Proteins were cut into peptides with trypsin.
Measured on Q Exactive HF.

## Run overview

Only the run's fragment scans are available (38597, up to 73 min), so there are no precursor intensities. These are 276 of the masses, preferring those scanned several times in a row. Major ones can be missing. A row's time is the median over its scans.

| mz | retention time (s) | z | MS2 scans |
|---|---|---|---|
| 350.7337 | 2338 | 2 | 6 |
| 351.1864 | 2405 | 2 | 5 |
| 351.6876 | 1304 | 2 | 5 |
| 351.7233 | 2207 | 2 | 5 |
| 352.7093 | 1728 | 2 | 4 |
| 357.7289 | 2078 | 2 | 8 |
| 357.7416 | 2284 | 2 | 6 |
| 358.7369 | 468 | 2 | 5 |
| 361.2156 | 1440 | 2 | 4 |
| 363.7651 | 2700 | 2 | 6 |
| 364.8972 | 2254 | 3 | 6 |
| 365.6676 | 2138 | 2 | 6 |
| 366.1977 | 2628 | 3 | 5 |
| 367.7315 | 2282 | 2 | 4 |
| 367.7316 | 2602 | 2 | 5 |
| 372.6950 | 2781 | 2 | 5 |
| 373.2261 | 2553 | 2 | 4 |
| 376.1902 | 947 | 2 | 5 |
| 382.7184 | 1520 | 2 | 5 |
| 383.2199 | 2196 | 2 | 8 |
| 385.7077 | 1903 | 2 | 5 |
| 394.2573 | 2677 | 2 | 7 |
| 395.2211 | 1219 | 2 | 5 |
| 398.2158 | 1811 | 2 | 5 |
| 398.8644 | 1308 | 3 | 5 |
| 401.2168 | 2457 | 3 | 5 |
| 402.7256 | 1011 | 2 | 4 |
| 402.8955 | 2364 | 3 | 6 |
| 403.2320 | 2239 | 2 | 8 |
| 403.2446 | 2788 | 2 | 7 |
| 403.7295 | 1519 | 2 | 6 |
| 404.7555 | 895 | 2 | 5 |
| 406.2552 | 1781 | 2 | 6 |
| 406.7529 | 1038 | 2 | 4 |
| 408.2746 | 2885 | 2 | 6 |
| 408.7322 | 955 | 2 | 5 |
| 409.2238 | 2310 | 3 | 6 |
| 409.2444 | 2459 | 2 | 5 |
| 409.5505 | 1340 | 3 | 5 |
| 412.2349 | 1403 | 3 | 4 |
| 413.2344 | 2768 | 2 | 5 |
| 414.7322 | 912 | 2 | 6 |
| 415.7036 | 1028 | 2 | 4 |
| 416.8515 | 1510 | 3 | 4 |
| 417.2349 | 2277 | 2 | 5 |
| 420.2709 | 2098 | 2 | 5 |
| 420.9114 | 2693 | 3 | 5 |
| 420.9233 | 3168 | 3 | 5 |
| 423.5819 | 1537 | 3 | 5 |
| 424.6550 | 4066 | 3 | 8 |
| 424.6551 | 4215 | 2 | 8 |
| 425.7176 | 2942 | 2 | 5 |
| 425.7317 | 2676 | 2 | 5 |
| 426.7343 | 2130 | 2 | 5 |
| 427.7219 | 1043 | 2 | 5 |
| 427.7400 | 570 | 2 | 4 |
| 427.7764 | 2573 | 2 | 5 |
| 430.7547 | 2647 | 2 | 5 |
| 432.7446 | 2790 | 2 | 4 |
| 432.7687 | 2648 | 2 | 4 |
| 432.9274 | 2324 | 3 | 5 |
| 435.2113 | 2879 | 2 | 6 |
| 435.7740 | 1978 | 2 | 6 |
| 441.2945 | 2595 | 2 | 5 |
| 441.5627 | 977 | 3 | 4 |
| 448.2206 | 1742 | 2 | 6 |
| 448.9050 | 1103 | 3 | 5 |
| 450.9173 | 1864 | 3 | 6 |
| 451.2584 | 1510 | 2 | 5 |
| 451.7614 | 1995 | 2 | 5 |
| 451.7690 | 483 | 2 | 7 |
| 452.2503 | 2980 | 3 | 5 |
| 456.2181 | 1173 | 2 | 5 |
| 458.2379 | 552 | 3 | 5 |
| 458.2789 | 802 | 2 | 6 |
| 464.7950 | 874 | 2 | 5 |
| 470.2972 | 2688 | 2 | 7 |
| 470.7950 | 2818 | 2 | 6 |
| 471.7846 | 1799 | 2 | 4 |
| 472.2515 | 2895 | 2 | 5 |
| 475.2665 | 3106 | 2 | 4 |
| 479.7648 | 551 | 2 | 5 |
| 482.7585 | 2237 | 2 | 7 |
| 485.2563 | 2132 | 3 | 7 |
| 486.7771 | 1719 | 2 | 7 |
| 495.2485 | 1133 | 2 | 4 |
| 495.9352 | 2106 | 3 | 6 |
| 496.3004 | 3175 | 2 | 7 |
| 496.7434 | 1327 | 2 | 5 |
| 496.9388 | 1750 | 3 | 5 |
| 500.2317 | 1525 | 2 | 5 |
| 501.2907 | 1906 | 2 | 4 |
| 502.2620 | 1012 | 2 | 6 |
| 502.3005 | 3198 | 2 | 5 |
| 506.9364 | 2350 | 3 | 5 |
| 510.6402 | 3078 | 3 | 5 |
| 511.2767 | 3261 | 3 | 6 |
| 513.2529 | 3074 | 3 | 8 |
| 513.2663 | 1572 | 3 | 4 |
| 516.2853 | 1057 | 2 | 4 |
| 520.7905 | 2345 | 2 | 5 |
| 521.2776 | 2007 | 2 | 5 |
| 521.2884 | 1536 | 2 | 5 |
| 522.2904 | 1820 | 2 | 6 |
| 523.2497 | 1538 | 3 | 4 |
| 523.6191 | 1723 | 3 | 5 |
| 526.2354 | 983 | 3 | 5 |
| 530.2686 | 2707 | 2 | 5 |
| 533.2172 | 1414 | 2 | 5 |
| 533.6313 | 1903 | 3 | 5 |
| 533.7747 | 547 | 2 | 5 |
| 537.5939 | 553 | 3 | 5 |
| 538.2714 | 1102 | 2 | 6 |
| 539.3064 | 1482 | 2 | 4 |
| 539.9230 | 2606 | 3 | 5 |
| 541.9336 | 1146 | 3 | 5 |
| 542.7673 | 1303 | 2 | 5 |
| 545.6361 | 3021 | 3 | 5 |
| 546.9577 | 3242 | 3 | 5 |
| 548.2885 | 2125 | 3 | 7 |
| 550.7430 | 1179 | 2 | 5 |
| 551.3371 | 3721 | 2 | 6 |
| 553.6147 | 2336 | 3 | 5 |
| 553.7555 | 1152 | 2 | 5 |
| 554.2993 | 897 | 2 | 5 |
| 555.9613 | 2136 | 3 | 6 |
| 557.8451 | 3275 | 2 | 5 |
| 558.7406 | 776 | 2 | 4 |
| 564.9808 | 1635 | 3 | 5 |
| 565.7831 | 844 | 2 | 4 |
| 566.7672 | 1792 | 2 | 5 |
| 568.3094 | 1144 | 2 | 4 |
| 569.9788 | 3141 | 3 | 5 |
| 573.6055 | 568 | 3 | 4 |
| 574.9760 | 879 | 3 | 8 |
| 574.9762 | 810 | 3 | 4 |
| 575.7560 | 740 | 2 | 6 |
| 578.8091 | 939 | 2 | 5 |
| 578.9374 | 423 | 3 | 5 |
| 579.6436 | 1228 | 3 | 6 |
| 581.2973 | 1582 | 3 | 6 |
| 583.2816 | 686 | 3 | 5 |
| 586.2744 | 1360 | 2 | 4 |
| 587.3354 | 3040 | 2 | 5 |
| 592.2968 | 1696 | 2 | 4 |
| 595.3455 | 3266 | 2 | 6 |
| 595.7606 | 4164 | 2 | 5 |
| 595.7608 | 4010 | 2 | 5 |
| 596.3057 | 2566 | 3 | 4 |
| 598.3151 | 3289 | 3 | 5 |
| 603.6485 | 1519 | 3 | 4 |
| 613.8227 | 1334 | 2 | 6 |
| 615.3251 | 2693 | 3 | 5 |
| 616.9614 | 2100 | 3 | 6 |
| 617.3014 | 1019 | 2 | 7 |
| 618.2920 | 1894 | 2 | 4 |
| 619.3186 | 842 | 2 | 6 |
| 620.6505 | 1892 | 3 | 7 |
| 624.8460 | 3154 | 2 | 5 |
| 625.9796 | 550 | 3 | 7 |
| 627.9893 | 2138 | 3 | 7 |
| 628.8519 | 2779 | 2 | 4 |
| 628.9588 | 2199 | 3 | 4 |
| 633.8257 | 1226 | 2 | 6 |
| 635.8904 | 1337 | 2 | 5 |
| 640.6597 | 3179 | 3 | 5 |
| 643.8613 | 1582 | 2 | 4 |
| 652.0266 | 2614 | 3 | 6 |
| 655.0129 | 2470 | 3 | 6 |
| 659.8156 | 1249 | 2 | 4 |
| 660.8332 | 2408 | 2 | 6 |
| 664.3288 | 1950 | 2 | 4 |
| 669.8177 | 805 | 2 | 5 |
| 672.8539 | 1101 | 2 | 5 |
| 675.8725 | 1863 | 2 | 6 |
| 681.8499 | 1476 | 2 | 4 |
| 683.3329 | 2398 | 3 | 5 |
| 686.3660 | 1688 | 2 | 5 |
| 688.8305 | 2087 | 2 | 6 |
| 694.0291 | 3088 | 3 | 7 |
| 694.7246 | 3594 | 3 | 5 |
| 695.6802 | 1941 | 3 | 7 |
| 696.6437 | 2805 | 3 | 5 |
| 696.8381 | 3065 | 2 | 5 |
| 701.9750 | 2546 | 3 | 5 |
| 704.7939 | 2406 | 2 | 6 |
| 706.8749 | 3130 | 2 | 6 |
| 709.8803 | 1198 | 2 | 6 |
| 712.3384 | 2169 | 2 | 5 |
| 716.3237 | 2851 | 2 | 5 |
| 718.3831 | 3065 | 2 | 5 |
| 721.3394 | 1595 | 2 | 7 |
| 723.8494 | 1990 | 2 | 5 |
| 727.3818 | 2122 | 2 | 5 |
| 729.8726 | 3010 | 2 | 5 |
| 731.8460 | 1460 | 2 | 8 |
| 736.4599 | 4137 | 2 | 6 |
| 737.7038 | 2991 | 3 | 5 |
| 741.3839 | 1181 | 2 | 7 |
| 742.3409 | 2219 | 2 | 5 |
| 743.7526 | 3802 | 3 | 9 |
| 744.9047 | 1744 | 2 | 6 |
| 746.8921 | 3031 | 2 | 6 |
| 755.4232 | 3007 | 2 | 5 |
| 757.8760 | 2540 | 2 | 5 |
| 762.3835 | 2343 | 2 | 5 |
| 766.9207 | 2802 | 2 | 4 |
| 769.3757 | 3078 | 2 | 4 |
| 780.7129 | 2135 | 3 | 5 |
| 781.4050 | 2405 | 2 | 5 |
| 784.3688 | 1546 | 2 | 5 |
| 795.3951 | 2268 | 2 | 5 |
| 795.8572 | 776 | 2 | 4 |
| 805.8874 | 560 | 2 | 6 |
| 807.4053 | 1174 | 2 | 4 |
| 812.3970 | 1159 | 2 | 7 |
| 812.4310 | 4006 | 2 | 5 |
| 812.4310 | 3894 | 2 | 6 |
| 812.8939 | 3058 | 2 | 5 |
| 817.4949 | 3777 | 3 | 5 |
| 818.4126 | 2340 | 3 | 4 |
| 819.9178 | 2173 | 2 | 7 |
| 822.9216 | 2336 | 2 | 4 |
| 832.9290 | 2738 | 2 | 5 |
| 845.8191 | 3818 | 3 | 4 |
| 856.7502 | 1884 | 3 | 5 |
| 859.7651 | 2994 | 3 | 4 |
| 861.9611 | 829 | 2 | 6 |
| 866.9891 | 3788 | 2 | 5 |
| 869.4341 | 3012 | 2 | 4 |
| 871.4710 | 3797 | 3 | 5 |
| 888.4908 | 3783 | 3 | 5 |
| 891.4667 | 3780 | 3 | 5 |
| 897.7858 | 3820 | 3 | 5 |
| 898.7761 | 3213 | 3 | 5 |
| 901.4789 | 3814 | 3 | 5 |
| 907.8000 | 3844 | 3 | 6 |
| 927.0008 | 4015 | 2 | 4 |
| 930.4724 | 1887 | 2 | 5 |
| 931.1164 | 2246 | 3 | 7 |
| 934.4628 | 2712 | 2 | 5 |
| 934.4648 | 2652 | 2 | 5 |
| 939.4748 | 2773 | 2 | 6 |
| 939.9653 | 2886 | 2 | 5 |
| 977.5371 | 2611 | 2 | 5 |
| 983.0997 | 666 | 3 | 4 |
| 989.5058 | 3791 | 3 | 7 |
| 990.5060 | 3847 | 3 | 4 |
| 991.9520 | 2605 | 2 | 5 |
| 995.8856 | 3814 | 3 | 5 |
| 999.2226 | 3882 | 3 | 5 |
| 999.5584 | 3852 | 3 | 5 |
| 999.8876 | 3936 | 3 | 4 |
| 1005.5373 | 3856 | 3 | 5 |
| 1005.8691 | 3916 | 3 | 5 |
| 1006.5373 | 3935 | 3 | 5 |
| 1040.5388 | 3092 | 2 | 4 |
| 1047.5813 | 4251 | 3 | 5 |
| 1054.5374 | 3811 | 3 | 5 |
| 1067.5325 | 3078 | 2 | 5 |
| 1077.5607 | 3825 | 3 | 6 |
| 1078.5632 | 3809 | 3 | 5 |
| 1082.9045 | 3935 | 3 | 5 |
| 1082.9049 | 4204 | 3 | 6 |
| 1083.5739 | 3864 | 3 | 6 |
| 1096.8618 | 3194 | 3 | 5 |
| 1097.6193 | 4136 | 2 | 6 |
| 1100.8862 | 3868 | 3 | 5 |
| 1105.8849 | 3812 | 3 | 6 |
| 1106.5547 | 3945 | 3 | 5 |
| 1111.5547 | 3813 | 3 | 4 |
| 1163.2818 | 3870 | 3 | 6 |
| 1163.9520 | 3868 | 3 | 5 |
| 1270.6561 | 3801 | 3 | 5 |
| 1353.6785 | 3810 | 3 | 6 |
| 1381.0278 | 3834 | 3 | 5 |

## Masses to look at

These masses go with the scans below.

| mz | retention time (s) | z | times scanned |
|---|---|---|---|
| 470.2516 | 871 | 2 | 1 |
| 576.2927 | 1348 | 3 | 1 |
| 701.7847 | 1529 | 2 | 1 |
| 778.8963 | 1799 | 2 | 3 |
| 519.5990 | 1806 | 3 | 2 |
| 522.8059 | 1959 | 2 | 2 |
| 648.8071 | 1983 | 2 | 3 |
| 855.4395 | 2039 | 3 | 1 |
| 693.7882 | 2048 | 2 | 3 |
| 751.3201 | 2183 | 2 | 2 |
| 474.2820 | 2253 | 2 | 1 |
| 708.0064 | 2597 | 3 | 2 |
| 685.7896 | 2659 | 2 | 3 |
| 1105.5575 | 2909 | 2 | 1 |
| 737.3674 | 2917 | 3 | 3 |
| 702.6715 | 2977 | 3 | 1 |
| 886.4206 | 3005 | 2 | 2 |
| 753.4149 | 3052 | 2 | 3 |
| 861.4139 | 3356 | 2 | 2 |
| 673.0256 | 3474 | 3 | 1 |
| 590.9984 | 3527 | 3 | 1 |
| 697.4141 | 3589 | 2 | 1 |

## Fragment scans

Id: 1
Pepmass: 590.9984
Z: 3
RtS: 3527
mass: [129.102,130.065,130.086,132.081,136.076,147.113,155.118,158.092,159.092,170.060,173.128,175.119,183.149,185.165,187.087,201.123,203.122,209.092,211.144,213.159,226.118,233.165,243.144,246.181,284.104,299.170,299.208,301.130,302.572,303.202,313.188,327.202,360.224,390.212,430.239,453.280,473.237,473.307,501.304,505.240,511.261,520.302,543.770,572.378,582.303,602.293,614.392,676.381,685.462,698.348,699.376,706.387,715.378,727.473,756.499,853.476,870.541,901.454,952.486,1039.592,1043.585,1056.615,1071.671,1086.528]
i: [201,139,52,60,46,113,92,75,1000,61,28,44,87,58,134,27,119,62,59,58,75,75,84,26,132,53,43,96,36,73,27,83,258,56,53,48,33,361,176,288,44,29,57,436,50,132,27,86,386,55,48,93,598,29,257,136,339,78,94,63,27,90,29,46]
Peptide call: NKFN(deam)PLWNALVLGGVK 99%
Fragment matches:
m/z 159.09: imm. W
m/z 715.38: b6
m/z 572.38: y6
m/z 685.46: y7
m/z 473.31: y5
m/z 870.54: y9
m/z 505.24: b4
m/z 360.22: y4
m/z 756.50: y8
m/z 129.10: y1-H2O
m/z 602.29: b5
m/z 147.11: y1
m/z 301.13: internal WN
m/z 706.39: b12 2+
m/z 1056.62: y10
m/z 183.15: internal PL-CO
m/z 243.14: b2
m/z 327.20: internal VLGG
m/z 901.45: b7
m/z 226.12: b2-NH3
m/z 303.20: y3
m/z 1039.59: y10-NH3
m/z 211.14: internal PL
m/z 185.17: internal LV-CO
m/z 213.16: internal LV
m/z 543.77: b9 2+
m/z 390.21: b3
m/z 698.35: b6-NH3
m/z 299.17: internal NAL
m/z 130.09: y1-NH3
m/z 582.30: internal PLWNA
m/z 1086.53: b9
m/z 473.24: internal FN(deam)PL
m/z 520.30: y10-NH3 2+
m/z 246.18: y2

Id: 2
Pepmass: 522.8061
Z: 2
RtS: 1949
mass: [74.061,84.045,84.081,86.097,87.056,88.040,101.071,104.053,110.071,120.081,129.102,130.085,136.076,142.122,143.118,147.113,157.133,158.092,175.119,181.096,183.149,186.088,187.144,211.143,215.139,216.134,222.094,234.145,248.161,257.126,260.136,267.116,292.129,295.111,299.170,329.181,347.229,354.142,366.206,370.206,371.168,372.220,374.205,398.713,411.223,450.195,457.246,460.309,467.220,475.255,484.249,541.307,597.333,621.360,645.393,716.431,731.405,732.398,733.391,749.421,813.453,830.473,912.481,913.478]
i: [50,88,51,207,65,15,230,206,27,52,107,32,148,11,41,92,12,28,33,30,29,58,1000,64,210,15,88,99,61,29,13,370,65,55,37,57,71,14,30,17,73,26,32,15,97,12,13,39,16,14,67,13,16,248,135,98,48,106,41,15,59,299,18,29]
Peptide call: TLNAGQIISK 99%
Fragment matches:
m/z 187.14: a2
m/z 830.47: y8
m/z 101.07: imm. Q
m/z 215.14: b2
m/z 86.10: imm. L/I
m/z 645.39: y6
m/z 129.10: y1-H2O
m/z 234.15: y2
m/z 716.43: y7
m/z 147.11: y1
m/z 84.05: imm. Q-NH3
m/z 371.17: internal NAGQ
m/z 347.23: y3
m/z 87.06: imm. N
m/z 813.45: y8-NH3
m/z 186.09: internal NA
m/z 329.18: b3
m/z 84.08: imm. K-NH3
m/z 74.06: a1
m/z 460.31: y4
m/z 299.17: internal LNA
m/z 130.09: y1-NH3
m/z 257.13: internal AGQ
m/z 158.09: internal NA-CO
m/z 370.21: internal AGQI
m/z 216.13: y2-H2O

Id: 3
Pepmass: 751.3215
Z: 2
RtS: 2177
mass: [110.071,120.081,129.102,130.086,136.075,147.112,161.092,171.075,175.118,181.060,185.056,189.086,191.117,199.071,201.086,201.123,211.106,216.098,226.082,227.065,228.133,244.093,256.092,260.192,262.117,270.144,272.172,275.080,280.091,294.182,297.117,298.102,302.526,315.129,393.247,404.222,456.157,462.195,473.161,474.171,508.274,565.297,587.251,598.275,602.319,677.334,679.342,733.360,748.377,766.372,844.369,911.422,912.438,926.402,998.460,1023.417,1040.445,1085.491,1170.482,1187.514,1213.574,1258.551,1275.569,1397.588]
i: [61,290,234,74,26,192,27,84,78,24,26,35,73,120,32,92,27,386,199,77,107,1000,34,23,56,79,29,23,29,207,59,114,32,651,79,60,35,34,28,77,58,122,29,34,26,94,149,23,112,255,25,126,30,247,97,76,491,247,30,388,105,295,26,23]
Peptide call: NEAFNC(cam)SNGDVFK 99%
Fragment matches:
m/z 244.09: b2
m/z 315.13: b3
m/z 1040.45: y9
m/z 1187.51: y10
m/z 216.10: a2
m/z 1258.55: y11
m/z 120.08: imm. F
m/z 766.37: y7
m/z 926.40: y8
m/z 129.10: y1-H2O
m/z 294.18: y2
m/z 226.08: b2-H2O
m/z 147.11: y1
m/z 679.34: y6
m/z 565.30: y5
m/z 298.10: b3-NH3
m/z 393.25: y3
m/z 227.07: b2-NH3
m/z 1023.42: y9-NH3
m/z 130.09: y1-NH3
m/z 297.12: b3-H2O
m/z 508.27: y4
m/z 262.12: internal FN
m/z 462.20: b4
m/z 201.09: internal EA
m/z 1170.48: y10-NH3
m/z 275.08: internal NC(cam)

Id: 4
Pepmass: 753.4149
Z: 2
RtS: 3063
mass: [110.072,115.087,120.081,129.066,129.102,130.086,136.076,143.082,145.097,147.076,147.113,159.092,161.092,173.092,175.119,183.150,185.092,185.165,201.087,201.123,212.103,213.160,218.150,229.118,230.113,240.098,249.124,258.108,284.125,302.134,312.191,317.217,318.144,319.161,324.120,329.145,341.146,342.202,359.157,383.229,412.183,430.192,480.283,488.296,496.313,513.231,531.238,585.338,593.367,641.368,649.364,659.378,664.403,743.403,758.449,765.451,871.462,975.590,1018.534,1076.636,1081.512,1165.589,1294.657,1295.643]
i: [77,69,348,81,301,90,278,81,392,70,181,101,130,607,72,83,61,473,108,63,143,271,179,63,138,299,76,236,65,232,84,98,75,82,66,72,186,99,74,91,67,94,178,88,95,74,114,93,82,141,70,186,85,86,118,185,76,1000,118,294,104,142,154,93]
Peptide call: TAEQTPLTALYVAK 99%
Fragment matches:
m/z 975.59: y9
m/z 173.09: b2
m/z 145.10: a2
m/z 129.10: y1-H2O
m/z 240.10: internal EQ-H2O
m/z 1076.64: y10
m/z 136.08: imm. Y
m/z 258.11: internal EQ
m/z 302.13: b3
m/z 341.15: internal EQT-H2O
m/z 659.38: internal PLTALY
m/z 765.45: y7
m/z 147.11: y1
m/z 218.15: y2
m/z 480.28: y4
m/z 212.10: internal QT-H2O
m/z 230.11: internal QT
m/z 531.24: b5
m/z 201.09: internal AE
m/z 317.22: y3
m/z 496.31: internal PLTAL
m/z 430.19: b4
m/z 383.23: y7 2+
m/z 130.09: y1-NH3
m/z 488.30: y9 2+
m/z 664.40: y6
m/z 312.19: internal TPL
m/z 593.37: y5
m/z 513.23: b5-H2O
m/z 359.16: internal EQT
m/z 329.15: internal AEQ
m/z 412.18: b4-H2O
m/z 284.13: b3-H2O
m/z 201.12: y2-NH3

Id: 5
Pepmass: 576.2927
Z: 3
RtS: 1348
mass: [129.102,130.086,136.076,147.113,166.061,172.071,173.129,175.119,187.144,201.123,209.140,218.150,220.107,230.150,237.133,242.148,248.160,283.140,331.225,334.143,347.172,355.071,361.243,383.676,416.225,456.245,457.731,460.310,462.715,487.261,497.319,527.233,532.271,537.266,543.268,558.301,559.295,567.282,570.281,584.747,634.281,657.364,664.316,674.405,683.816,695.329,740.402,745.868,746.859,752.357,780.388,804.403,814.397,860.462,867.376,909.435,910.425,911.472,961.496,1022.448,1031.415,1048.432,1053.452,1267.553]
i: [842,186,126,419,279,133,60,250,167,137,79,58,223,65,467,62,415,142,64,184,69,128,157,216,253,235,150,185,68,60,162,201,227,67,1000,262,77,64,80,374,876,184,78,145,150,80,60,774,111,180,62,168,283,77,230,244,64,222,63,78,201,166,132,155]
Peptide call: VHEREDTGEVDVLTK 99%
Fragment matches:
m/z 543.27: y14 3+
m/z 634.28: b11 2+
m/z 129.10: y1-H2O
m/z 745.87: y13 2+
m/z 237.13: b2
m/z 147.11: y1
m/z 248.16: y2
m/z 814.40: y14 2+
m/z 383.68: b6 2+
m/z 527.23: b9 2+
m/z 130.09: y1-NH3
m/z 460.31: y4
m/z 361.24: y3
m/z 1267.55: b11
m/z 683.82: b12 2+
m/z 674.41: y6
m/z 1053.45: b9
m/z 570.28: p-H2O 3+
m/z 209.14: a2
m/z 860.46: y8
m/z 462.72: b8 2+
m/z 230.15: y2-H2O

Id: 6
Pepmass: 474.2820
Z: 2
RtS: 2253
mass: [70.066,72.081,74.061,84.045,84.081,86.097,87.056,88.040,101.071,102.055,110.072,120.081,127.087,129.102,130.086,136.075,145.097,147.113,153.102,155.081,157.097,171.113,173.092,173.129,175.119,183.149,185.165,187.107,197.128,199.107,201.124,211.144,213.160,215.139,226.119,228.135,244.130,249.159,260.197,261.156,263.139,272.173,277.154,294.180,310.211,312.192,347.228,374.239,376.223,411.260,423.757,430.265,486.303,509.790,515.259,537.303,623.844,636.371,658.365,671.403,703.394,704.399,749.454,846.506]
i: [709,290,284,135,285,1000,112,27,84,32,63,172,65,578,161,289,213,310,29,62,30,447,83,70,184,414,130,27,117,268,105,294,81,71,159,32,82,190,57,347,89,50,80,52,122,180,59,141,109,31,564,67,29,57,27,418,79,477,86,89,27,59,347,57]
Peptide call: TPLVYLNK 70%; else TPIVYLNK 30%
Fragment matches (best match):
m/z 86.10: imm. L/I
m/z 70.07: imm. P
m/z 129.10: y1-H2O
m/z 423.76: y7 2+
m/z 636.37: y5
m/z 171.11: a2
m/z 537.30: y4
m/z 183.15: internal PL-CO
m/z 749.45: y6
m/z 261.16: y2
m/z 147.11: y1
m/z 211.14: internal PL
m/z 72.08: imm. V
m/z 136.08: imm. Y
m/z 84.08: imm. K-NH3
m/z 74.06: a1
m/z 199.11: b2
m/z 249.16: internal YL-CO
m/z 312.19: b3
m/z 130.09: y1-NH3
m/z 374.24: y3
m/z 185.17: internal LV-CO
m/z 310.21: internal PLV
m/z 87.06: imm. N
m/z 376.22: internal LVY
m/z 263.14: internal VY
m/z 244.13: y2-NH3
m/z 213.16: internal LV
m/z 277.15: internal YL
m/z 846.51: y7
m/z 294.18: b3-H2O
m/z 228.14: internal LN
m/z 411.26: b4

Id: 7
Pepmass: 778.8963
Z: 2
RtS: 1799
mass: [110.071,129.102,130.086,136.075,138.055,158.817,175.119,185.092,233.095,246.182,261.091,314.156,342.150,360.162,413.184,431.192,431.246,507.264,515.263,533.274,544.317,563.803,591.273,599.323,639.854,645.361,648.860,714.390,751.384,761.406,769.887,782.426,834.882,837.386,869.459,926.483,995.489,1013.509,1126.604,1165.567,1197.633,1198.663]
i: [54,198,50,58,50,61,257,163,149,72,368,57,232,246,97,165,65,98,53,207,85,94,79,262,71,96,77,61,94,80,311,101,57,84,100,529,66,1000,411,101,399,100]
Peptide call: EMVALSGSHTIGQAR 99%
Fragment matches:
m/z 1013.51: y10
m/z 926.48: y9
m/z 1126.60: y11
m/z 1197.63: y12
m/z 261.09: b2
m/z 769.89: p-H2O 2+
m/z 599.32: y12 2+
m/z 175.12: y1
m/z 360.16: b3
m/z 342.15: b3-H2O
m/z 431.19: b4
m/z 233.10: a2
m/z 782.43: y7
m/z 1165.57: b12-H2O
m/z 869.46: y8
m/z 507.26: y10 2+
m/z 413.18: b4-H2O
m/z 645.36: y6
m/z 563.80: y11 2+
m/z 544.32: y5
m/z 648.86: y13 2+
m/z 639.85: y13-H2O 2+
m/z 995.49: y10-H2O
m/z 110.07: imm. H

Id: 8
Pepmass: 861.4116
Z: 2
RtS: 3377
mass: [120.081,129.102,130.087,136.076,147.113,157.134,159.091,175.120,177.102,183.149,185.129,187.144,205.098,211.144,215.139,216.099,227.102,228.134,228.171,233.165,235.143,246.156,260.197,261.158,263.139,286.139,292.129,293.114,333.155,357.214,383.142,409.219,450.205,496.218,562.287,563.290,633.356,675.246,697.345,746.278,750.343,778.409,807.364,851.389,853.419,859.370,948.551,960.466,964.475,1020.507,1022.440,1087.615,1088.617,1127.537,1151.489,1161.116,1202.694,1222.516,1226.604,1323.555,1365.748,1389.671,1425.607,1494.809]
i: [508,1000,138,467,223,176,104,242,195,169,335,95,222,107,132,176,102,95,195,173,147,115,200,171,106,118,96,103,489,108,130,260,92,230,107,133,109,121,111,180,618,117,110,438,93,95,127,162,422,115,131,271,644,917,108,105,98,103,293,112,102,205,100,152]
Peptide call: GFQYVYLTPEDYAR 99%
Fragment matches:
m/z 1127.54: y9
m/z 750.34: y6
m/z 120.08: imm. F
m/z 333.16: b3
m/z 136.08: imm. Y
m/z 851.39: y7
m/z 964.48: y8
m/z 1226.60: y10
m/z 409.22: y3
m/z 175.12: y1
m/z 496.22: b4
m/z 205.10: b2
m/z 1389.67: y11
m/z 177.10: a2
m/z 235.14: internal YV-CO
m/z 215.14: internal LT
m/z 246.16: y2
m/z 263.14: internal YV
m/z 227.10: internal PE
m/z 292.13: internal QY
m/z 187.14: internal LT-CO
m/z 853.42: b7-H2O

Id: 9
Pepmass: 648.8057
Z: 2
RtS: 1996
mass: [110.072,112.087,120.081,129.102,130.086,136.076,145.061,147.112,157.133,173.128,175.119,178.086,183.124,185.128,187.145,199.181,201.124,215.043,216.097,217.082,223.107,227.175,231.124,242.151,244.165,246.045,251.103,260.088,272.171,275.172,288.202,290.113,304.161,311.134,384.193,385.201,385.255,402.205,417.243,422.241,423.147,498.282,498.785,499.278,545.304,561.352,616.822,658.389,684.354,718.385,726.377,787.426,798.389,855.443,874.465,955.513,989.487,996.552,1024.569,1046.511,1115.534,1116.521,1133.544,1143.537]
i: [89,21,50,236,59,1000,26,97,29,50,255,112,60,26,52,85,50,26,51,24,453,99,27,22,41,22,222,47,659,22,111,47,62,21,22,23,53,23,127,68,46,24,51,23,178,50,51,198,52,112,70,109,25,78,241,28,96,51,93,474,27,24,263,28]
Peptide call: YSGDSELQLER 99%
Fragment matches:
m/z 136.08: imm. Y
m/z 1046.51: y9
m/z 223.11: a2
m/z 1133.54: y10
m/z 175.12: y1
m/z 874.47: y7
m/z 251.10: b2
m/z 658.39: y5
m/z 545.30: y4
m/z 417.24: y3
m/z 787.43: y6
m/z 989.49: y8
m/z 304.16: y2
m/z 260.09: internal SGD
m/z 290.11: b3-H2O
m/z 423.15: b4
m/z 1115.53: y10-H2O
m/z 145.06: internal SG
m/z 217.08: internal SE
m/z 1116.52: y10-NH3
m/z 242.15: internal LQ
m/z 112.09: imm. R-NH3

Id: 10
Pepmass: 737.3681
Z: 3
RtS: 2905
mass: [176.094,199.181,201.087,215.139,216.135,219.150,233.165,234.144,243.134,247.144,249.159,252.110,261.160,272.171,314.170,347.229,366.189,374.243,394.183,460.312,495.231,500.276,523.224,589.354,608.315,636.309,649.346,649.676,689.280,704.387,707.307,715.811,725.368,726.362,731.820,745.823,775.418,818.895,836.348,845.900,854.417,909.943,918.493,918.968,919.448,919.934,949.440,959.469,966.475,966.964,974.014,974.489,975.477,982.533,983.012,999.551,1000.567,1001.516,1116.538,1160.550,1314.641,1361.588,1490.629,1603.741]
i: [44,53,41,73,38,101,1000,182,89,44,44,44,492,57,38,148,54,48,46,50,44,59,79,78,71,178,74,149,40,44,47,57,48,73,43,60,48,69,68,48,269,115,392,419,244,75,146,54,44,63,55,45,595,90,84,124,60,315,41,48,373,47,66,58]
Peptide call: FIIEAANHPTDPEADEILSK 99%
Fragment matches:
m/z 233.17: a2
m/z 975.48: y18 2+
m/z 261.16: b2
m/z 1314.64: y12
m/z 1001.52: y9
m/z 854.42: y16 2+
m/z 234.14: y2
m/z 347.23: y3
m/z 243.13: internal IE
m/z 589.35: y5
m/z 215.14: internal IE-CO
m/z 818.90: y15 2+
m/z 966.96: y18-NH3 2+
m/z 1603.74: b15-H2O
m/z 460.31: y4
m/z 374.24: b3
m/z 845.90: y16-NH3 2+
m/z 775.42: y7
m/z 394.18: internal AANH
m/z 704.39: y6
m/z 252.11: internal NH
m/z 966.48: y18-H2O 2+
m/z 201.09: internal EA
m/z 1116.54: y10
m/z 216.14: y2-H2O
m/z 314.17: internal IEA

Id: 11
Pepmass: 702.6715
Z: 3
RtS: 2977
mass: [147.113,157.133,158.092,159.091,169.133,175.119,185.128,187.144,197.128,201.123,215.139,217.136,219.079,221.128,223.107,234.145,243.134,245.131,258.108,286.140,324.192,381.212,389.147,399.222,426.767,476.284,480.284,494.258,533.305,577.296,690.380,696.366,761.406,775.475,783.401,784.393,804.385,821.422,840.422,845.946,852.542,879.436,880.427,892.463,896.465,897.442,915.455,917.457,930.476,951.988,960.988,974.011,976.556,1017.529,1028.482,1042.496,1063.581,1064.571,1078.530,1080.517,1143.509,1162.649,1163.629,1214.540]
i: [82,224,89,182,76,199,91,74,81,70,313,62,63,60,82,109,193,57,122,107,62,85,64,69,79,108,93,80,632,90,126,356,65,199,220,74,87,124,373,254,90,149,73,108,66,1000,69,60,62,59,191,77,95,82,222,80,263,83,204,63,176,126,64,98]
Peptide call: YKDGILMAADMGGSYGSTLR 99%
Fragment matches:
m/z 897.44: y9
m/z 533.31: y5
m/z 840.42: y8
m/z 696.37: y6
m/z 215.14: internal TL
m/z 1028.48: y10
m/z 783.40: y7
m/z 1078.53: b10
m/z 175.12: y1
m/z 1143.51: y11
m/z 879.44: y9-H2O
m/z 690.38: b6
m/z 821.42: b7
m/z 258.11: internal AAD
m/z 476.28: y4
m/z 892.46: b8
m/z 286.14: internal DGI
m/z 1214.54: y12
m/z 577.30: b5
m/z 158.09: y1-NH3
m/z 804.39: b7-NH3
m/z 197.13: internal TL-H2O
m/z 187.14: internal TL-CO
m/z 880.43: y9-NH3
m/z 399.22: internal DGIL
m/z 389.15: internal MAAD
m/z 217.14: internal LM-CO
m/z 245.13: internal LM

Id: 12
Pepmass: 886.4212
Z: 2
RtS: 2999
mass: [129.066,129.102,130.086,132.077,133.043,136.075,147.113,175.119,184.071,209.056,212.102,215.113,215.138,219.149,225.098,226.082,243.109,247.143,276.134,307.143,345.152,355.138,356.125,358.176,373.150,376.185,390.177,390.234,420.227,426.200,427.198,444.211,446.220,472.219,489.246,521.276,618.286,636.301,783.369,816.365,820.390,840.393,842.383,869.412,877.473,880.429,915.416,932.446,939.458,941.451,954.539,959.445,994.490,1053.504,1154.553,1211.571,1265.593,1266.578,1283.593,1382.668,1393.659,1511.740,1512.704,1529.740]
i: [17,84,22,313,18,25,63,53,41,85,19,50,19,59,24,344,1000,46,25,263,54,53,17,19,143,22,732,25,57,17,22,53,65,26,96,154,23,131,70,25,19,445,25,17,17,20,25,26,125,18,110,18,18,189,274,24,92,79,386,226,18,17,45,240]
Peptide call: NQFVETNVGFDTIC(cam)K 99%
Fragment matches:
m/z 243.11: b2
m/z 390.18: b3
m/z 840.39: y7
m/z 1283.59: y11
m/z 226.08: b2-NH3
m/z 1154.55: y10
m/z 307.14: y2
m/z 1529.74: y13
m/z 1382.67: y12
m/z 1053.50: y9
m/z 521.28: y4
m/z 373.15: b3-NH3
m/z 636.30: y5
m/z 939.46: y8
m/z 489.25: b4
m/z 1265.59: y11-H2O
m/z 129.10: y1-H2O
m/z 1266.58: y11-NH3
m/z 783.37: y6
m/z 147.11: y1
m/z 219.15: internal FV-CO
m/z 420.23: y3
m/z 444.21: internal VETN
m/z 215.11: a2
m/z 247.14: internal FV
m/z 1512.70: y13-NH3
m/z 472.22: b4-NH3
m/z 932.45: b8
m/z 915.42: b8-NH3
m/z 276.13: internal QF
m/z 225.10: b2-H2O
m/z 618.29: b5
m/z 376.19: internal FVE
m/z 130.09: y1-NH3
m/z 215.14: internal TI
m/z 358.18: internal FVE-H2O
m/z 820.39: y14-H2O 2+
m/z 133.04: imm. C(cam)

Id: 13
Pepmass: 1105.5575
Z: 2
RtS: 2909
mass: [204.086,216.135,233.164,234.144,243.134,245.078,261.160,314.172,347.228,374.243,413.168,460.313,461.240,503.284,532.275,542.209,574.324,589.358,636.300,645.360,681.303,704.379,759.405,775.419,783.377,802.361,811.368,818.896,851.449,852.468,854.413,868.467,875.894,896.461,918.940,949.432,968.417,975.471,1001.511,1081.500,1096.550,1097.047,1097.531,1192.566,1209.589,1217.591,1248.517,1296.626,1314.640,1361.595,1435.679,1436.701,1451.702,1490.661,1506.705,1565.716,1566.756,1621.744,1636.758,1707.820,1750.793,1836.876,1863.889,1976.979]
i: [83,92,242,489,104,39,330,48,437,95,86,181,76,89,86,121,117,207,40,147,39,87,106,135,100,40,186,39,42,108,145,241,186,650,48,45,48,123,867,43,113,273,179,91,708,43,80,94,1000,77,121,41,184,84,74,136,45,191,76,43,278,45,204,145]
The same neutral mass as scan 10, in a different charge state and at about the same time. The peaks in common include scan 10's y5, y6, y7, y9, y12, y15 2+, y16 2+ and y18 2+.
Peptide call: FIIEAANHPTDPEADEILSK 99%
Fragment matches:
m/z 1314.64: y12
m/z 1001.51: y9
m/z 1209.59: b11
m/z 896.46: b8
m/z 234.14: y2
m/z 347.23: y3
m/z 261.16: b2
m/z 1750.79: b16
m/z 1097.05: p-NH3 2+
m/z 233.16: a2
m/z 868.47: a8
m/z 589.36: y5
m/z 1863.89: b17
m/z 1621.74: b15
m/z 811.37: b15 2+
m/z 875.89: b16 2+
m/z 1451.70: y13
m/z 460.31: y4
m/z 645.36: b6
m/z 1976.98: b18
m/z 854.41: y16 2+
m/z 775.42: y7
m/z 975.47: y18 2+
m/z 542.21: internal PEADE
m/z 1435.68: b13
m/z 574.32: b5
m/z 1096.55: p-H2O 2+
m/z 759.41: b7
m/z 243.13: internal IE
m/z 783.38: y14 2+
m/z 374.24: b3
m/z 1296.63: y12-H2O
m/z 216.14: y2-H2O
m/z 1192.57: b11-NH3
m/z 503.28: b4
m/z 704.38: y6
m/z 413.17: internal DPEA
m/z 1636.76: y15
m/z 1506.71: b14
m/z 314.17: internal IEA
m/z 918.94: y17 2+
m/z 1836.88: y17
m/z 1707.82: y16
m/z 1217.59: y11
m/z 802.36: b15-H2O 2+
m/z 245.08: internal DE
m/z 818.90: y15 2+

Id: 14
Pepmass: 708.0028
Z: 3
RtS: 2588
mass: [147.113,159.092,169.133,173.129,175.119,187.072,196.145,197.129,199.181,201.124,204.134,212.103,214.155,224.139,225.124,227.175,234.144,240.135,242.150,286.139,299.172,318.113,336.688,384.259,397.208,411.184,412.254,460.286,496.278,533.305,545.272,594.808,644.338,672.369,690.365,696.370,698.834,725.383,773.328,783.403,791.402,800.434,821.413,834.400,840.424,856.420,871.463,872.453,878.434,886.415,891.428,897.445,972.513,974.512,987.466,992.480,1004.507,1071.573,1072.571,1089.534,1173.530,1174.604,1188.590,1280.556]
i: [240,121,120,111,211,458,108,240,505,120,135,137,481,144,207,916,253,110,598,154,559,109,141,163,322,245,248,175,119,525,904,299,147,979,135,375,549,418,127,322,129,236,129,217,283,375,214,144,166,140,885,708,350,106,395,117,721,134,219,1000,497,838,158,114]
Relative to scan 11, the neutral mass is about 15.99 Da heavier. The peaks in common include scan 11's y1, y5, y6, y7, y8 and y9.
Peptide call: YKDGILMAADM(ox)GGSYGSTLR 60%; else YKDGILM(ox)AADMGGSYGSTLR 25%
Fragment matches (best match):
m/z 672.37: b6-H2O
m/z 897.45: y9
m/z 533.31: y5
m/z 696.37: y6
m/z 783.40: y7
m/z 840.42: y8
m/z 175.12: y1
m/z 336.69: b6-H2O 2+
Probable co-eluting peptide: IQGIIGPC(cam)TSLEK/2 at m/z 708.38, with y1 147.11, b2 242.15, b3 299.17, b4 412.25, y7 834.40, y8 891.43, y9 1004.51

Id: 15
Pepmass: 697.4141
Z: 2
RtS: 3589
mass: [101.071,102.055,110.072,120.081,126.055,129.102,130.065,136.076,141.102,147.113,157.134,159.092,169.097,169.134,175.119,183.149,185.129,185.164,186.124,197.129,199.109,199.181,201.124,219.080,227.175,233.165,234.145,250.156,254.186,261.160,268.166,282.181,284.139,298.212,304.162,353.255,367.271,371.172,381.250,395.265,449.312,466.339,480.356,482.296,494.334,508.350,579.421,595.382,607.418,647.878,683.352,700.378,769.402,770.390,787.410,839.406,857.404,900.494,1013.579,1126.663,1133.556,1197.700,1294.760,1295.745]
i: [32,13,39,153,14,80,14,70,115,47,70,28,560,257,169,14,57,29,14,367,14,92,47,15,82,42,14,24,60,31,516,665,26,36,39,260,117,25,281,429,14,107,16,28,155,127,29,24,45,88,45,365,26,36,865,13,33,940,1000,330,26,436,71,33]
Peptide call: VPAILISPWIER 99%
Fragment matches:
m/z 1013.58: y8
m/z 900.49: y7
m/z 787.41: y6
m/z 282.18: internal PAI
m/z 169.10: internal PA
m/z 268.17: b3
m/z 1197.70: y10
m/z 395.27: internal PAIL
m/z 197.13: b2
m/z 700.38: y5
m/z 1126.66: y9
m/z 381.25: b4
m/z 353.26: a4
m/z 169.13: a2
m/z 175.12: y1
m/z 494.33: b5
m/z 508.35: internal PAILI
m/z 141.10: internal PA-CO
m/z 466.34: a5
m/z 199.18: internal IL-CO
m/z 647.88: y11 2+
m/z 227.18: internal IL
m/z 1294.76: y11
m/z 157.13: internal AI-CO
m/z 185.13: internal AI
m/z 201.12: internal IS
m/z 683.35: y5-NH3
m/z 607.42: b6
m/z 304.16: y2
m/z 298.21: internal AIL
m/z 770.39: y6-NH3
m/z 579.42: a6
m/z 159.09: imm. W
m/z 769.40: y6-H2O
m/z 284.14: internal PW
m/z 371.17: internal SPW
m/z 595.38: internal PAILIS
m/z 250.16: b3-H2O
m/z 102.06: imm. E

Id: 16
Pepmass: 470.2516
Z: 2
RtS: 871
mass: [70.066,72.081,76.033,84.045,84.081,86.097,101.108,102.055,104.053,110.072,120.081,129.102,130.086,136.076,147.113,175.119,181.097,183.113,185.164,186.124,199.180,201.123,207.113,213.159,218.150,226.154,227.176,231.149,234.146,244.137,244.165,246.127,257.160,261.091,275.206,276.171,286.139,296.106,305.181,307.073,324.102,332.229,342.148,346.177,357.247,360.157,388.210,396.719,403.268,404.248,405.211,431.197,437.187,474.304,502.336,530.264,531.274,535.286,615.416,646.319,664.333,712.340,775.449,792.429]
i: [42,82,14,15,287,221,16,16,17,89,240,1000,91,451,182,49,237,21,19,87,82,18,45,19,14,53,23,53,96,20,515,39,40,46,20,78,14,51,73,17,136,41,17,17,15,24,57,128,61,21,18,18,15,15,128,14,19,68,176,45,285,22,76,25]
Peptide call: FKEMVASK 99%
Fragment matches:
m/z 129.10: y1-H2O
m/z 84.08: imm. K-NH3
m/z 664.33: y6
m/z 120.08: imm. F
m/z 147.11: y1
m/z 396.72: y7 2+
m/z 234.15: y2
m/z 130.09: y1-NH3
m/z 72.08: imm. V
m/z 276.17: b2
m/z 305.18: y3
m/z 535.29: y5
m/z 388.21: y7-NH3 2+
m/z 646.32: y6-H2O
m/z 792.43: y7
m/z 360.16: internal EMV
m/z 404.25: y4
m/z 405.21: b3
m/z 431.20: internal EMVA
m/z 104.05: imm. M
m/z 342.15: internal EMV-H2O
m/z 102.06: imm. E
m/z 101.11: imm. K
m/z 84.05: imm. E-H2O

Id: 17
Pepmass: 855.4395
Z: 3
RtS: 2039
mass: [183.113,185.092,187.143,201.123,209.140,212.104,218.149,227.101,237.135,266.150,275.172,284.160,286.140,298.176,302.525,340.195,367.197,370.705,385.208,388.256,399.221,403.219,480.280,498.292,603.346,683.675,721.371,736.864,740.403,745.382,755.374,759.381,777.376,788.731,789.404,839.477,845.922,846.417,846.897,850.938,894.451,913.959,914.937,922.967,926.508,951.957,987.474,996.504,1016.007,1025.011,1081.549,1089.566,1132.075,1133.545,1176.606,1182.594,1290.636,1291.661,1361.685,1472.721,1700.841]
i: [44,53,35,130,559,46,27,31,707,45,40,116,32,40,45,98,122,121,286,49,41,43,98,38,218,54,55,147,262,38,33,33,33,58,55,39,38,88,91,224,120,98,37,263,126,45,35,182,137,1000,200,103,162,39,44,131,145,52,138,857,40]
Peptide call: VTTTIGFGSPNKANSYSVHGSALGAK 99%
Fragment matches:
m/z 1025.01: y21 2+
m/z 1472.72: y15-NH3
m/z 237.14: internal VH
m/z 209.14: internal VH-CO
m/z 385.21: b4-H2O
m/z 922.97: y19 2+
m/z 740.40: y8
m/z 850.94: y17 2+
m/z 603.35: y7
m/z 1081.55: y22 2+
m/z 996.50: y20 2+
m/z 1132.08: y23 2+
m/z 736.86: y15-NH3 2+
m/z 1290.64: y13
m/z 1361.69: y14
m/z 1016.01: y21-H2O 2+
m/z 1182.59: y24 2+
m/z 201.12: b2
m/z 926.51: y10
m/z 370.71: y8 2+
m/z 894.45: y18 2+
m/z 284.16: b3-H2O
m/z 1089.57: y11
m/z 913.96: y19-H2O 2+
m/z 340.20: internal PNK
m/z 788.73: y24 3+
m/z 185.09: internal SP
m/z 388.26: y4
m/z 212.10: internal PN
m/z 1176.61: y12
m/z 183.11: b2-H2O
m/z 403.22: b4
m/z 275.17: y3
m/z 1700.84: y17
m/z 839.48: y9
m/z 745.38: y15 2+
m/z 498.29: b5-H2O
m/z 218.15: y2

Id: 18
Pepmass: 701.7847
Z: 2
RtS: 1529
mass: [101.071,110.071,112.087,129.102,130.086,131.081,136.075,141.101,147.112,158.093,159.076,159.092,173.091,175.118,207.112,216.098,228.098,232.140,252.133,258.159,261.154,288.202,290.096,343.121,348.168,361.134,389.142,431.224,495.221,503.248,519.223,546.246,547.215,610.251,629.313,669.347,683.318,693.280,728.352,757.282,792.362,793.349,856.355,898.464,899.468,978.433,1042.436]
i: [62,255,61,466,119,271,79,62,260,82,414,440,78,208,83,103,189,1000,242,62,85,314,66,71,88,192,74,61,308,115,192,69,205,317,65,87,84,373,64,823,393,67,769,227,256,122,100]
Peptide call: ASSDWVM(ox)DSM(ox)NK 99%
Fragment matches:
m/z 757.28: y6
m/z 856.36: y7
m/z 129.10: y1-H2O
m/z 159.09: imm. W
m/z 159.08: b2
m/z 693.28: y6-CH4SO
m/z 610.25: y5
m/z 495.22: y4
m/z 131.08: a2
m/z 147.11: y1
m/z 547.22: b5
m/z 361.13: b4
m/z 228.10: b3-H2O
m/z 978.43: y8-CH4SO
m/z 130.09: y1-NH3
m/z 1042.44: y8
m/z 261.15: y2
m/z 389.14: internal SDW
m/z 343.12: b4-H2O
m/z 546.25: y5-CH4SO
m/z 290.10: internal SSD
m/z 431.22: y4-CH4SO

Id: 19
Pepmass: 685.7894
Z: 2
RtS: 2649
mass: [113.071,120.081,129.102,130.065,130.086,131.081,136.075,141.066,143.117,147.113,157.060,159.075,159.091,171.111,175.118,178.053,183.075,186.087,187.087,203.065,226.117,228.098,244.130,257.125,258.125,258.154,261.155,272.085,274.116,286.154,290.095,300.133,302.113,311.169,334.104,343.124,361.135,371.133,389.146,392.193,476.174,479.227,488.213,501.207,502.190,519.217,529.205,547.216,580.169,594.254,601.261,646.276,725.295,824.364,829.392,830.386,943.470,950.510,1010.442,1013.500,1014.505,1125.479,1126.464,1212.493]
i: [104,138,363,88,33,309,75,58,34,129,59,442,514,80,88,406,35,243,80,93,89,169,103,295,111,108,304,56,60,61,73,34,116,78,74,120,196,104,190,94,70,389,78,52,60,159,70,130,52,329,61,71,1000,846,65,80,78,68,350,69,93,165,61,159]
Compared with scan 18, this peptide measures about 31.99 Da lighter. Shared peaks include scan 18's b2, b4, b5, y1 and y2. Shifted by that mass: that scan's y6 to 725.30, y7 to 824.36, y8 to 1010.44.
Peptide call: ASSDWVMDSMNK 99%
Fragment matches:
m/z 725.30: y6
m/z 824.36: y7
m/z 159.09: imm. W
m/z 159.08: b2
m/z 479.23: y4
m/z 129.10: y1-H2O
m/z 1010.44: y8
m/z 594.25: y5
m/z 131.08: a2
m/z 261.16: y2
m/z 361.14: b4
m/z 389.15: internal SDW
m/z 228.10: b3-H2O
m/z 1125.48: y9
m/z 1212.49: y10
m/z 519.22: a5
m/z 547.22: b5
m/z 147.11: y1
m/z 343.12: b4-H2O
m/z 302.11: internal DW
m/z 371.13: internal SDW-H2O
m/z 244.13: y2-NH3
m/z 392.19: y3
m/z 203.07: internal SD
m/z 488.21: internal SDWV
m/z 334.10: internal MDS
m/z 290.10: internal SSD
m/z 646.28: b6
m/z 476.17: internal SSDW
m/z 529.21: b5-H2O
m/z 286.15: internal WV
m/z 274.12: internal DW-CO
m/z 141.07: b2-H2O
m/z 272.09: internal SSD-H2O
m/z 130.09: y1-NH3

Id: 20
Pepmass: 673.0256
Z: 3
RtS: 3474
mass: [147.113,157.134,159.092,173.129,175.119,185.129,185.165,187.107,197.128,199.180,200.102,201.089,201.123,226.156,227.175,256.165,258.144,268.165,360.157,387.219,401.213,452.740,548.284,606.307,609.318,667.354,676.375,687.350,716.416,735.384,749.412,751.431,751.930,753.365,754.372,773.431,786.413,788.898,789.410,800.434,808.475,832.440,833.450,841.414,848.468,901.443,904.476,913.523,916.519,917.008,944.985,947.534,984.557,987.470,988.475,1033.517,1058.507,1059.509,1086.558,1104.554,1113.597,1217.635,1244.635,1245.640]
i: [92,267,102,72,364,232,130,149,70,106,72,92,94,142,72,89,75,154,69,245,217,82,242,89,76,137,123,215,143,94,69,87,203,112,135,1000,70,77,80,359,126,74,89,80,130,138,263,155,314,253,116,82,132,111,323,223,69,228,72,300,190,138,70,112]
Peptide call: KGAALMDILAEMPKFPER 99%
Fragment matches:
m/z 773.43: y6
m/z 175.12: y1
m/z 800.43: b8
m/z 1104.55: y9
m/z 157.13: internal AL-CO
m/z 904.48: y7
m/z 387.22: y6 2+
m/z 548.28: y4
m/z 185.13: internal AL
m/z 1033.52: y8
m/z 401.21: y3
m/z 687.35: b7
m/z 1113.60: b11
m/z 913.52: b9
m/z 226.16: internal PK
m/z 1217.64: y10
m/z 667.35: p-NH3 3+
m/z 984.56: b10
m/z 676.38: y5
m/z 944.99: y17 2+
m/z 199.18: internal IL-CO
m/z 201.09: internal AE
m/z 256.17: internal AAL
m/z 452.74: y7 2+
m/z 788.90: y13 2+
m/z 609.32: y10 2+
m/z 200.10: internal GAA
m/z 227.18: internal IL
m/z 1244.64: b12
m/z 360.16: internal LMD

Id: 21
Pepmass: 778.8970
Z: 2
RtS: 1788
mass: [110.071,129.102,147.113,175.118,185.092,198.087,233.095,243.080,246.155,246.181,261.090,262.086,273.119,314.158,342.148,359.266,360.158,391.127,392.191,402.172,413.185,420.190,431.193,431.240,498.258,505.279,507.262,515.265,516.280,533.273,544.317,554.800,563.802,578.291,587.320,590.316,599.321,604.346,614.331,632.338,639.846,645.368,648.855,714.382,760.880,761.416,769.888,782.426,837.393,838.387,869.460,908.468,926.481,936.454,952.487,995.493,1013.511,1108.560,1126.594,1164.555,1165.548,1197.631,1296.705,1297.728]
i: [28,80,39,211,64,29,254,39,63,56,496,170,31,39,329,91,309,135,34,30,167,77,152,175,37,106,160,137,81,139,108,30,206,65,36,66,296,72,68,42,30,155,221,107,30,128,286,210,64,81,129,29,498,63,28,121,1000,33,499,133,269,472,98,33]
Same precursor as scan 7 and at about the same time. Recurring here: that scan's y9, y10, y10 2+, y11, y11 2+, y12, y12 2+ and y13 2+.
Peptide call: EMVALSGSHTIGQAR 99%
Fragment matches:
m/z 1013.51: y10
m/z 1126.59: y11
m/z 926.48: y9
m/z 261.09: b2
m/z 1197.63: y12
m/z 342.15: b3-H2O
m/z 360.16: b3
m/z 599.32: y12 2+
m/z 769.89: p-H2O 2+
m/z 233.10: a2
m/z 648.86: y13 2+
m/z 175.12: y1
m/z 782.43: y7
m/z 563.80: y11 2+
m/z 431.24: y4
m/z 413.19: b4-H2O
m/z 507.26: y10 2+
m/z 645.37: y6
m/z 431.19: b4
m/z 869.46: y8
m/z 995.49: y10-H2O
m/z 544.32: y5
m/z 714.38: y14 2+
m/z 1296.71: y13
m/z 590.32: y12-H2O 2+
m/z 246.16: y2
m/z 243.08: b2-H2O
m/z 498.26: y10-H2O 2+
m/z 639.85: y13-H2O 2+
m/z 554.80: y11-H2O 2+
m/z 908.47: y9-H2O
m/z 110.07: imm. H

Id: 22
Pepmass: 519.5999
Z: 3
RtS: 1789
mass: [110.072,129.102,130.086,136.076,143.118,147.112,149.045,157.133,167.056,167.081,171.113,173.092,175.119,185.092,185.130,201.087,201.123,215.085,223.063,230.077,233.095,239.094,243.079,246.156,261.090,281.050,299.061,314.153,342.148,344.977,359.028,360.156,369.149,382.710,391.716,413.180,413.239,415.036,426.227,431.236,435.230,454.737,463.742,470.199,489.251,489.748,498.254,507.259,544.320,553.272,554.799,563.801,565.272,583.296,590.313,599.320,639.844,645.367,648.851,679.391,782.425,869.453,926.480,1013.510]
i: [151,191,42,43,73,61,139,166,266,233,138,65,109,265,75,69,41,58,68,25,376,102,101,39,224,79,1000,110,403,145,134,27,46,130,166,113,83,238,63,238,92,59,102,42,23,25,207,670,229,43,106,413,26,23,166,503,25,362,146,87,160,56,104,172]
Same neutral mass as scan 7, in a different charge state and at about the same time. Recurring here: that scan's y7, y8, y9, y10, y10 2+, y11 2+, y12 2+ and y13 2+.
Peptide call: EMVALSGSHTIGQAR 99%
Fragment matches:
m/z 507.26: y10 2+
m/z 599.32: y12 2+
m/z 563.80: y11 2+
m/z 342.15: b3-H2O
m/z 233.10: a2
m/z 645.37: y6
m/z 431.24: y4
m/z 544.32: y5
m/z 261.09: b2
m/z 498.25: y10-H2O 2+
m/z 1013.51: y10
m/z 157.13: internal AL-CO
m/z 391.72: y7 2+
m/z 590.31: y12-H2O 2+
m/z 782.43: y7
m/z 110.07: imm. H
m/z 648.85: y13 2+
m/z 171.11: internal VA
m/z 382.71: y7-H2O 2+
m/z 175.12: y1
m/z 554.80: y11-H2O 2+
m/z 926.48: y9
m/z 463.74: y9 2+
m/z 243.08: b2-H2O
m/z 435.23: y8 2+
m/z 185.13: internal AL
m/z 143.12: internal VA-CO
m/z 426.23: y8-H2O 2+
m/z 454.74: y9-H2O 2+
m/z 869.45: y8
m/z 369.15: internal SGSH
m/z 201.12: internal LS
m/z 246.16: y2
m/z 360.16: b3
m/z 639.84: y13-H2O 2+

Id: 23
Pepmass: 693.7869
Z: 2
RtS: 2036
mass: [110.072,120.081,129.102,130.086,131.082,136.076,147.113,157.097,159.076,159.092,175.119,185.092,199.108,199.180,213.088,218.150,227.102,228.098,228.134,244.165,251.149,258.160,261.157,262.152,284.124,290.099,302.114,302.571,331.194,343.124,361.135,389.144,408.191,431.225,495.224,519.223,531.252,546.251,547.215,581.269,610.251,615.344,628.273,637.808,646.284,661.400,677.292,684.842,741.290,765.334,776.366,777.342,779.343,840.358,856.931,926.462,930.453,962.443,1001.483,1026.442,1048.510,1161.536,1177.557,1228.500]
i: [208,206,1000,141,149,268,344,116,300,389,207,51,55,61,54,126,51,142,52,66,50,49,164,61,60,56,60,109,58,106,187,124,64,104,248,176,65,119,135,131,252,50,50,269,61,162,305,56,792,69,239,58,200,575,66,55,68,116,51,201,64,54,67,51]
Compared with scan 18, the neutral mass is about 16.00 Da lighter. Shared peaks include scan 18's b2, b4, b5, y1, y2, y4 and y5. Shifted by that mass: that scan's y6 to 741.29, y7 to 840.36, y8 to 1026.44.
Peptide call: ASSDWVMDSM(ox)NK 99%
Fragment matches:
m/z 129.10: y1-H2O
m/z 741.29: y6
m/z 840.36: y7
m/z 159.09: imm. W
m/z 147.11: y1
m/z 677.29: y6-CH4SO
m/z 159.08: b2
m/z 610.25: y5
m/z 495.22: y4
m/z 776.37: y7-CH4SO
m/z 1026.44: y8
m/z 361.14: b4
m/z 519.22: a5
m/z 261.16: y2
m/z 131.08: a2
m/z 228.10: b3-H2O
m/z 130.09: y1-NH3
m/z 547.22: b5
m/z 389.14: internal SDW
m/z 546.25: y5-CH4SO
m/z 962.44: y8-CH4SO
m/z 343.12: b4-H2O
m/z 431.23: y4-CH4SO
m/z 408.19: y3
m/z 646.28: b6
m/z 302.11: internal DW
m/z 290.10: internal SSD
m/z 1228.50: y10
m/z 628.27: b6-H2O

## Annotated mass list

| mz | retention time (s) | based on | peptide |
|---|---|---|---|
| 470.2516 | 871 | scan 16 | FKEMVASK |
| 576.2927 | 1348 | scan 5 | VHEREDTGEVDVLTK |
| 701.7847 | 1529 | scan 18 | ASSDWVM(ox)DSM(ox)NK |
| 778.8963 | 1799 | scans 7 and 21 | EMVALSGSHTIGQAR |
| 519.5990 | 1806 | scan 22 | EMVALSGSHTIGQAR |
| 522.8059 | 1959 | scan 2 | TLNAGQIISK |
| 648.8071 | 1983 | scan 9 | YSGDSELQLER |
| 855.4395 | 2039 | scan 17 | VTTTIGFGSPNKANSYSVHGSALGAK |
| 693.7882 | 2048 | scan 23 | ASSDWVMDSM(ox)NK |
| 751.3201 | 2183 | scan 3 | NEAFNC(cam)SNGDVFK |
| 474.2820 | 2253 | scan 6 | TPLVYLNK (I or L uncertain) |
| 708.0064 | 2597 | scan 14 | YKDGILMAADM(ox)GGSYGSTLR (site uncertain) |
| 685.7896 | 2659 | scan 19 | ASSDWVMDSMNK |
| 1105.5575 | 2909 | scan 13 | FIIEAANHPTDPEADEILSK |
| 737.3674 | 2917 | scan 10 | FIIEAANHPTDPEADEILSK |
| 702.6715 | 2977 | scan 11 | YKDGILMAADMGGSYGSTLR |
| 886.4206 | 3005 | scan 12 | NQFVETNVGFDTIC(cam)K |
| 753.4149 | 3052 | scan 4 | TAEQTPLTALYVAK |
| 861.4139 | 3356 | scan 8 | GFQYVYLTPEDYAR |
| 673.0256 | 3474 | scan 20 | KGAALMDILAEMPKFPER |
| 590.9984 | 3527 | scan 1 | NKFN(deam)PLWNALVLGGVK |
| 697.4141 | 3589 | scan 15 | VPAILISPWIER |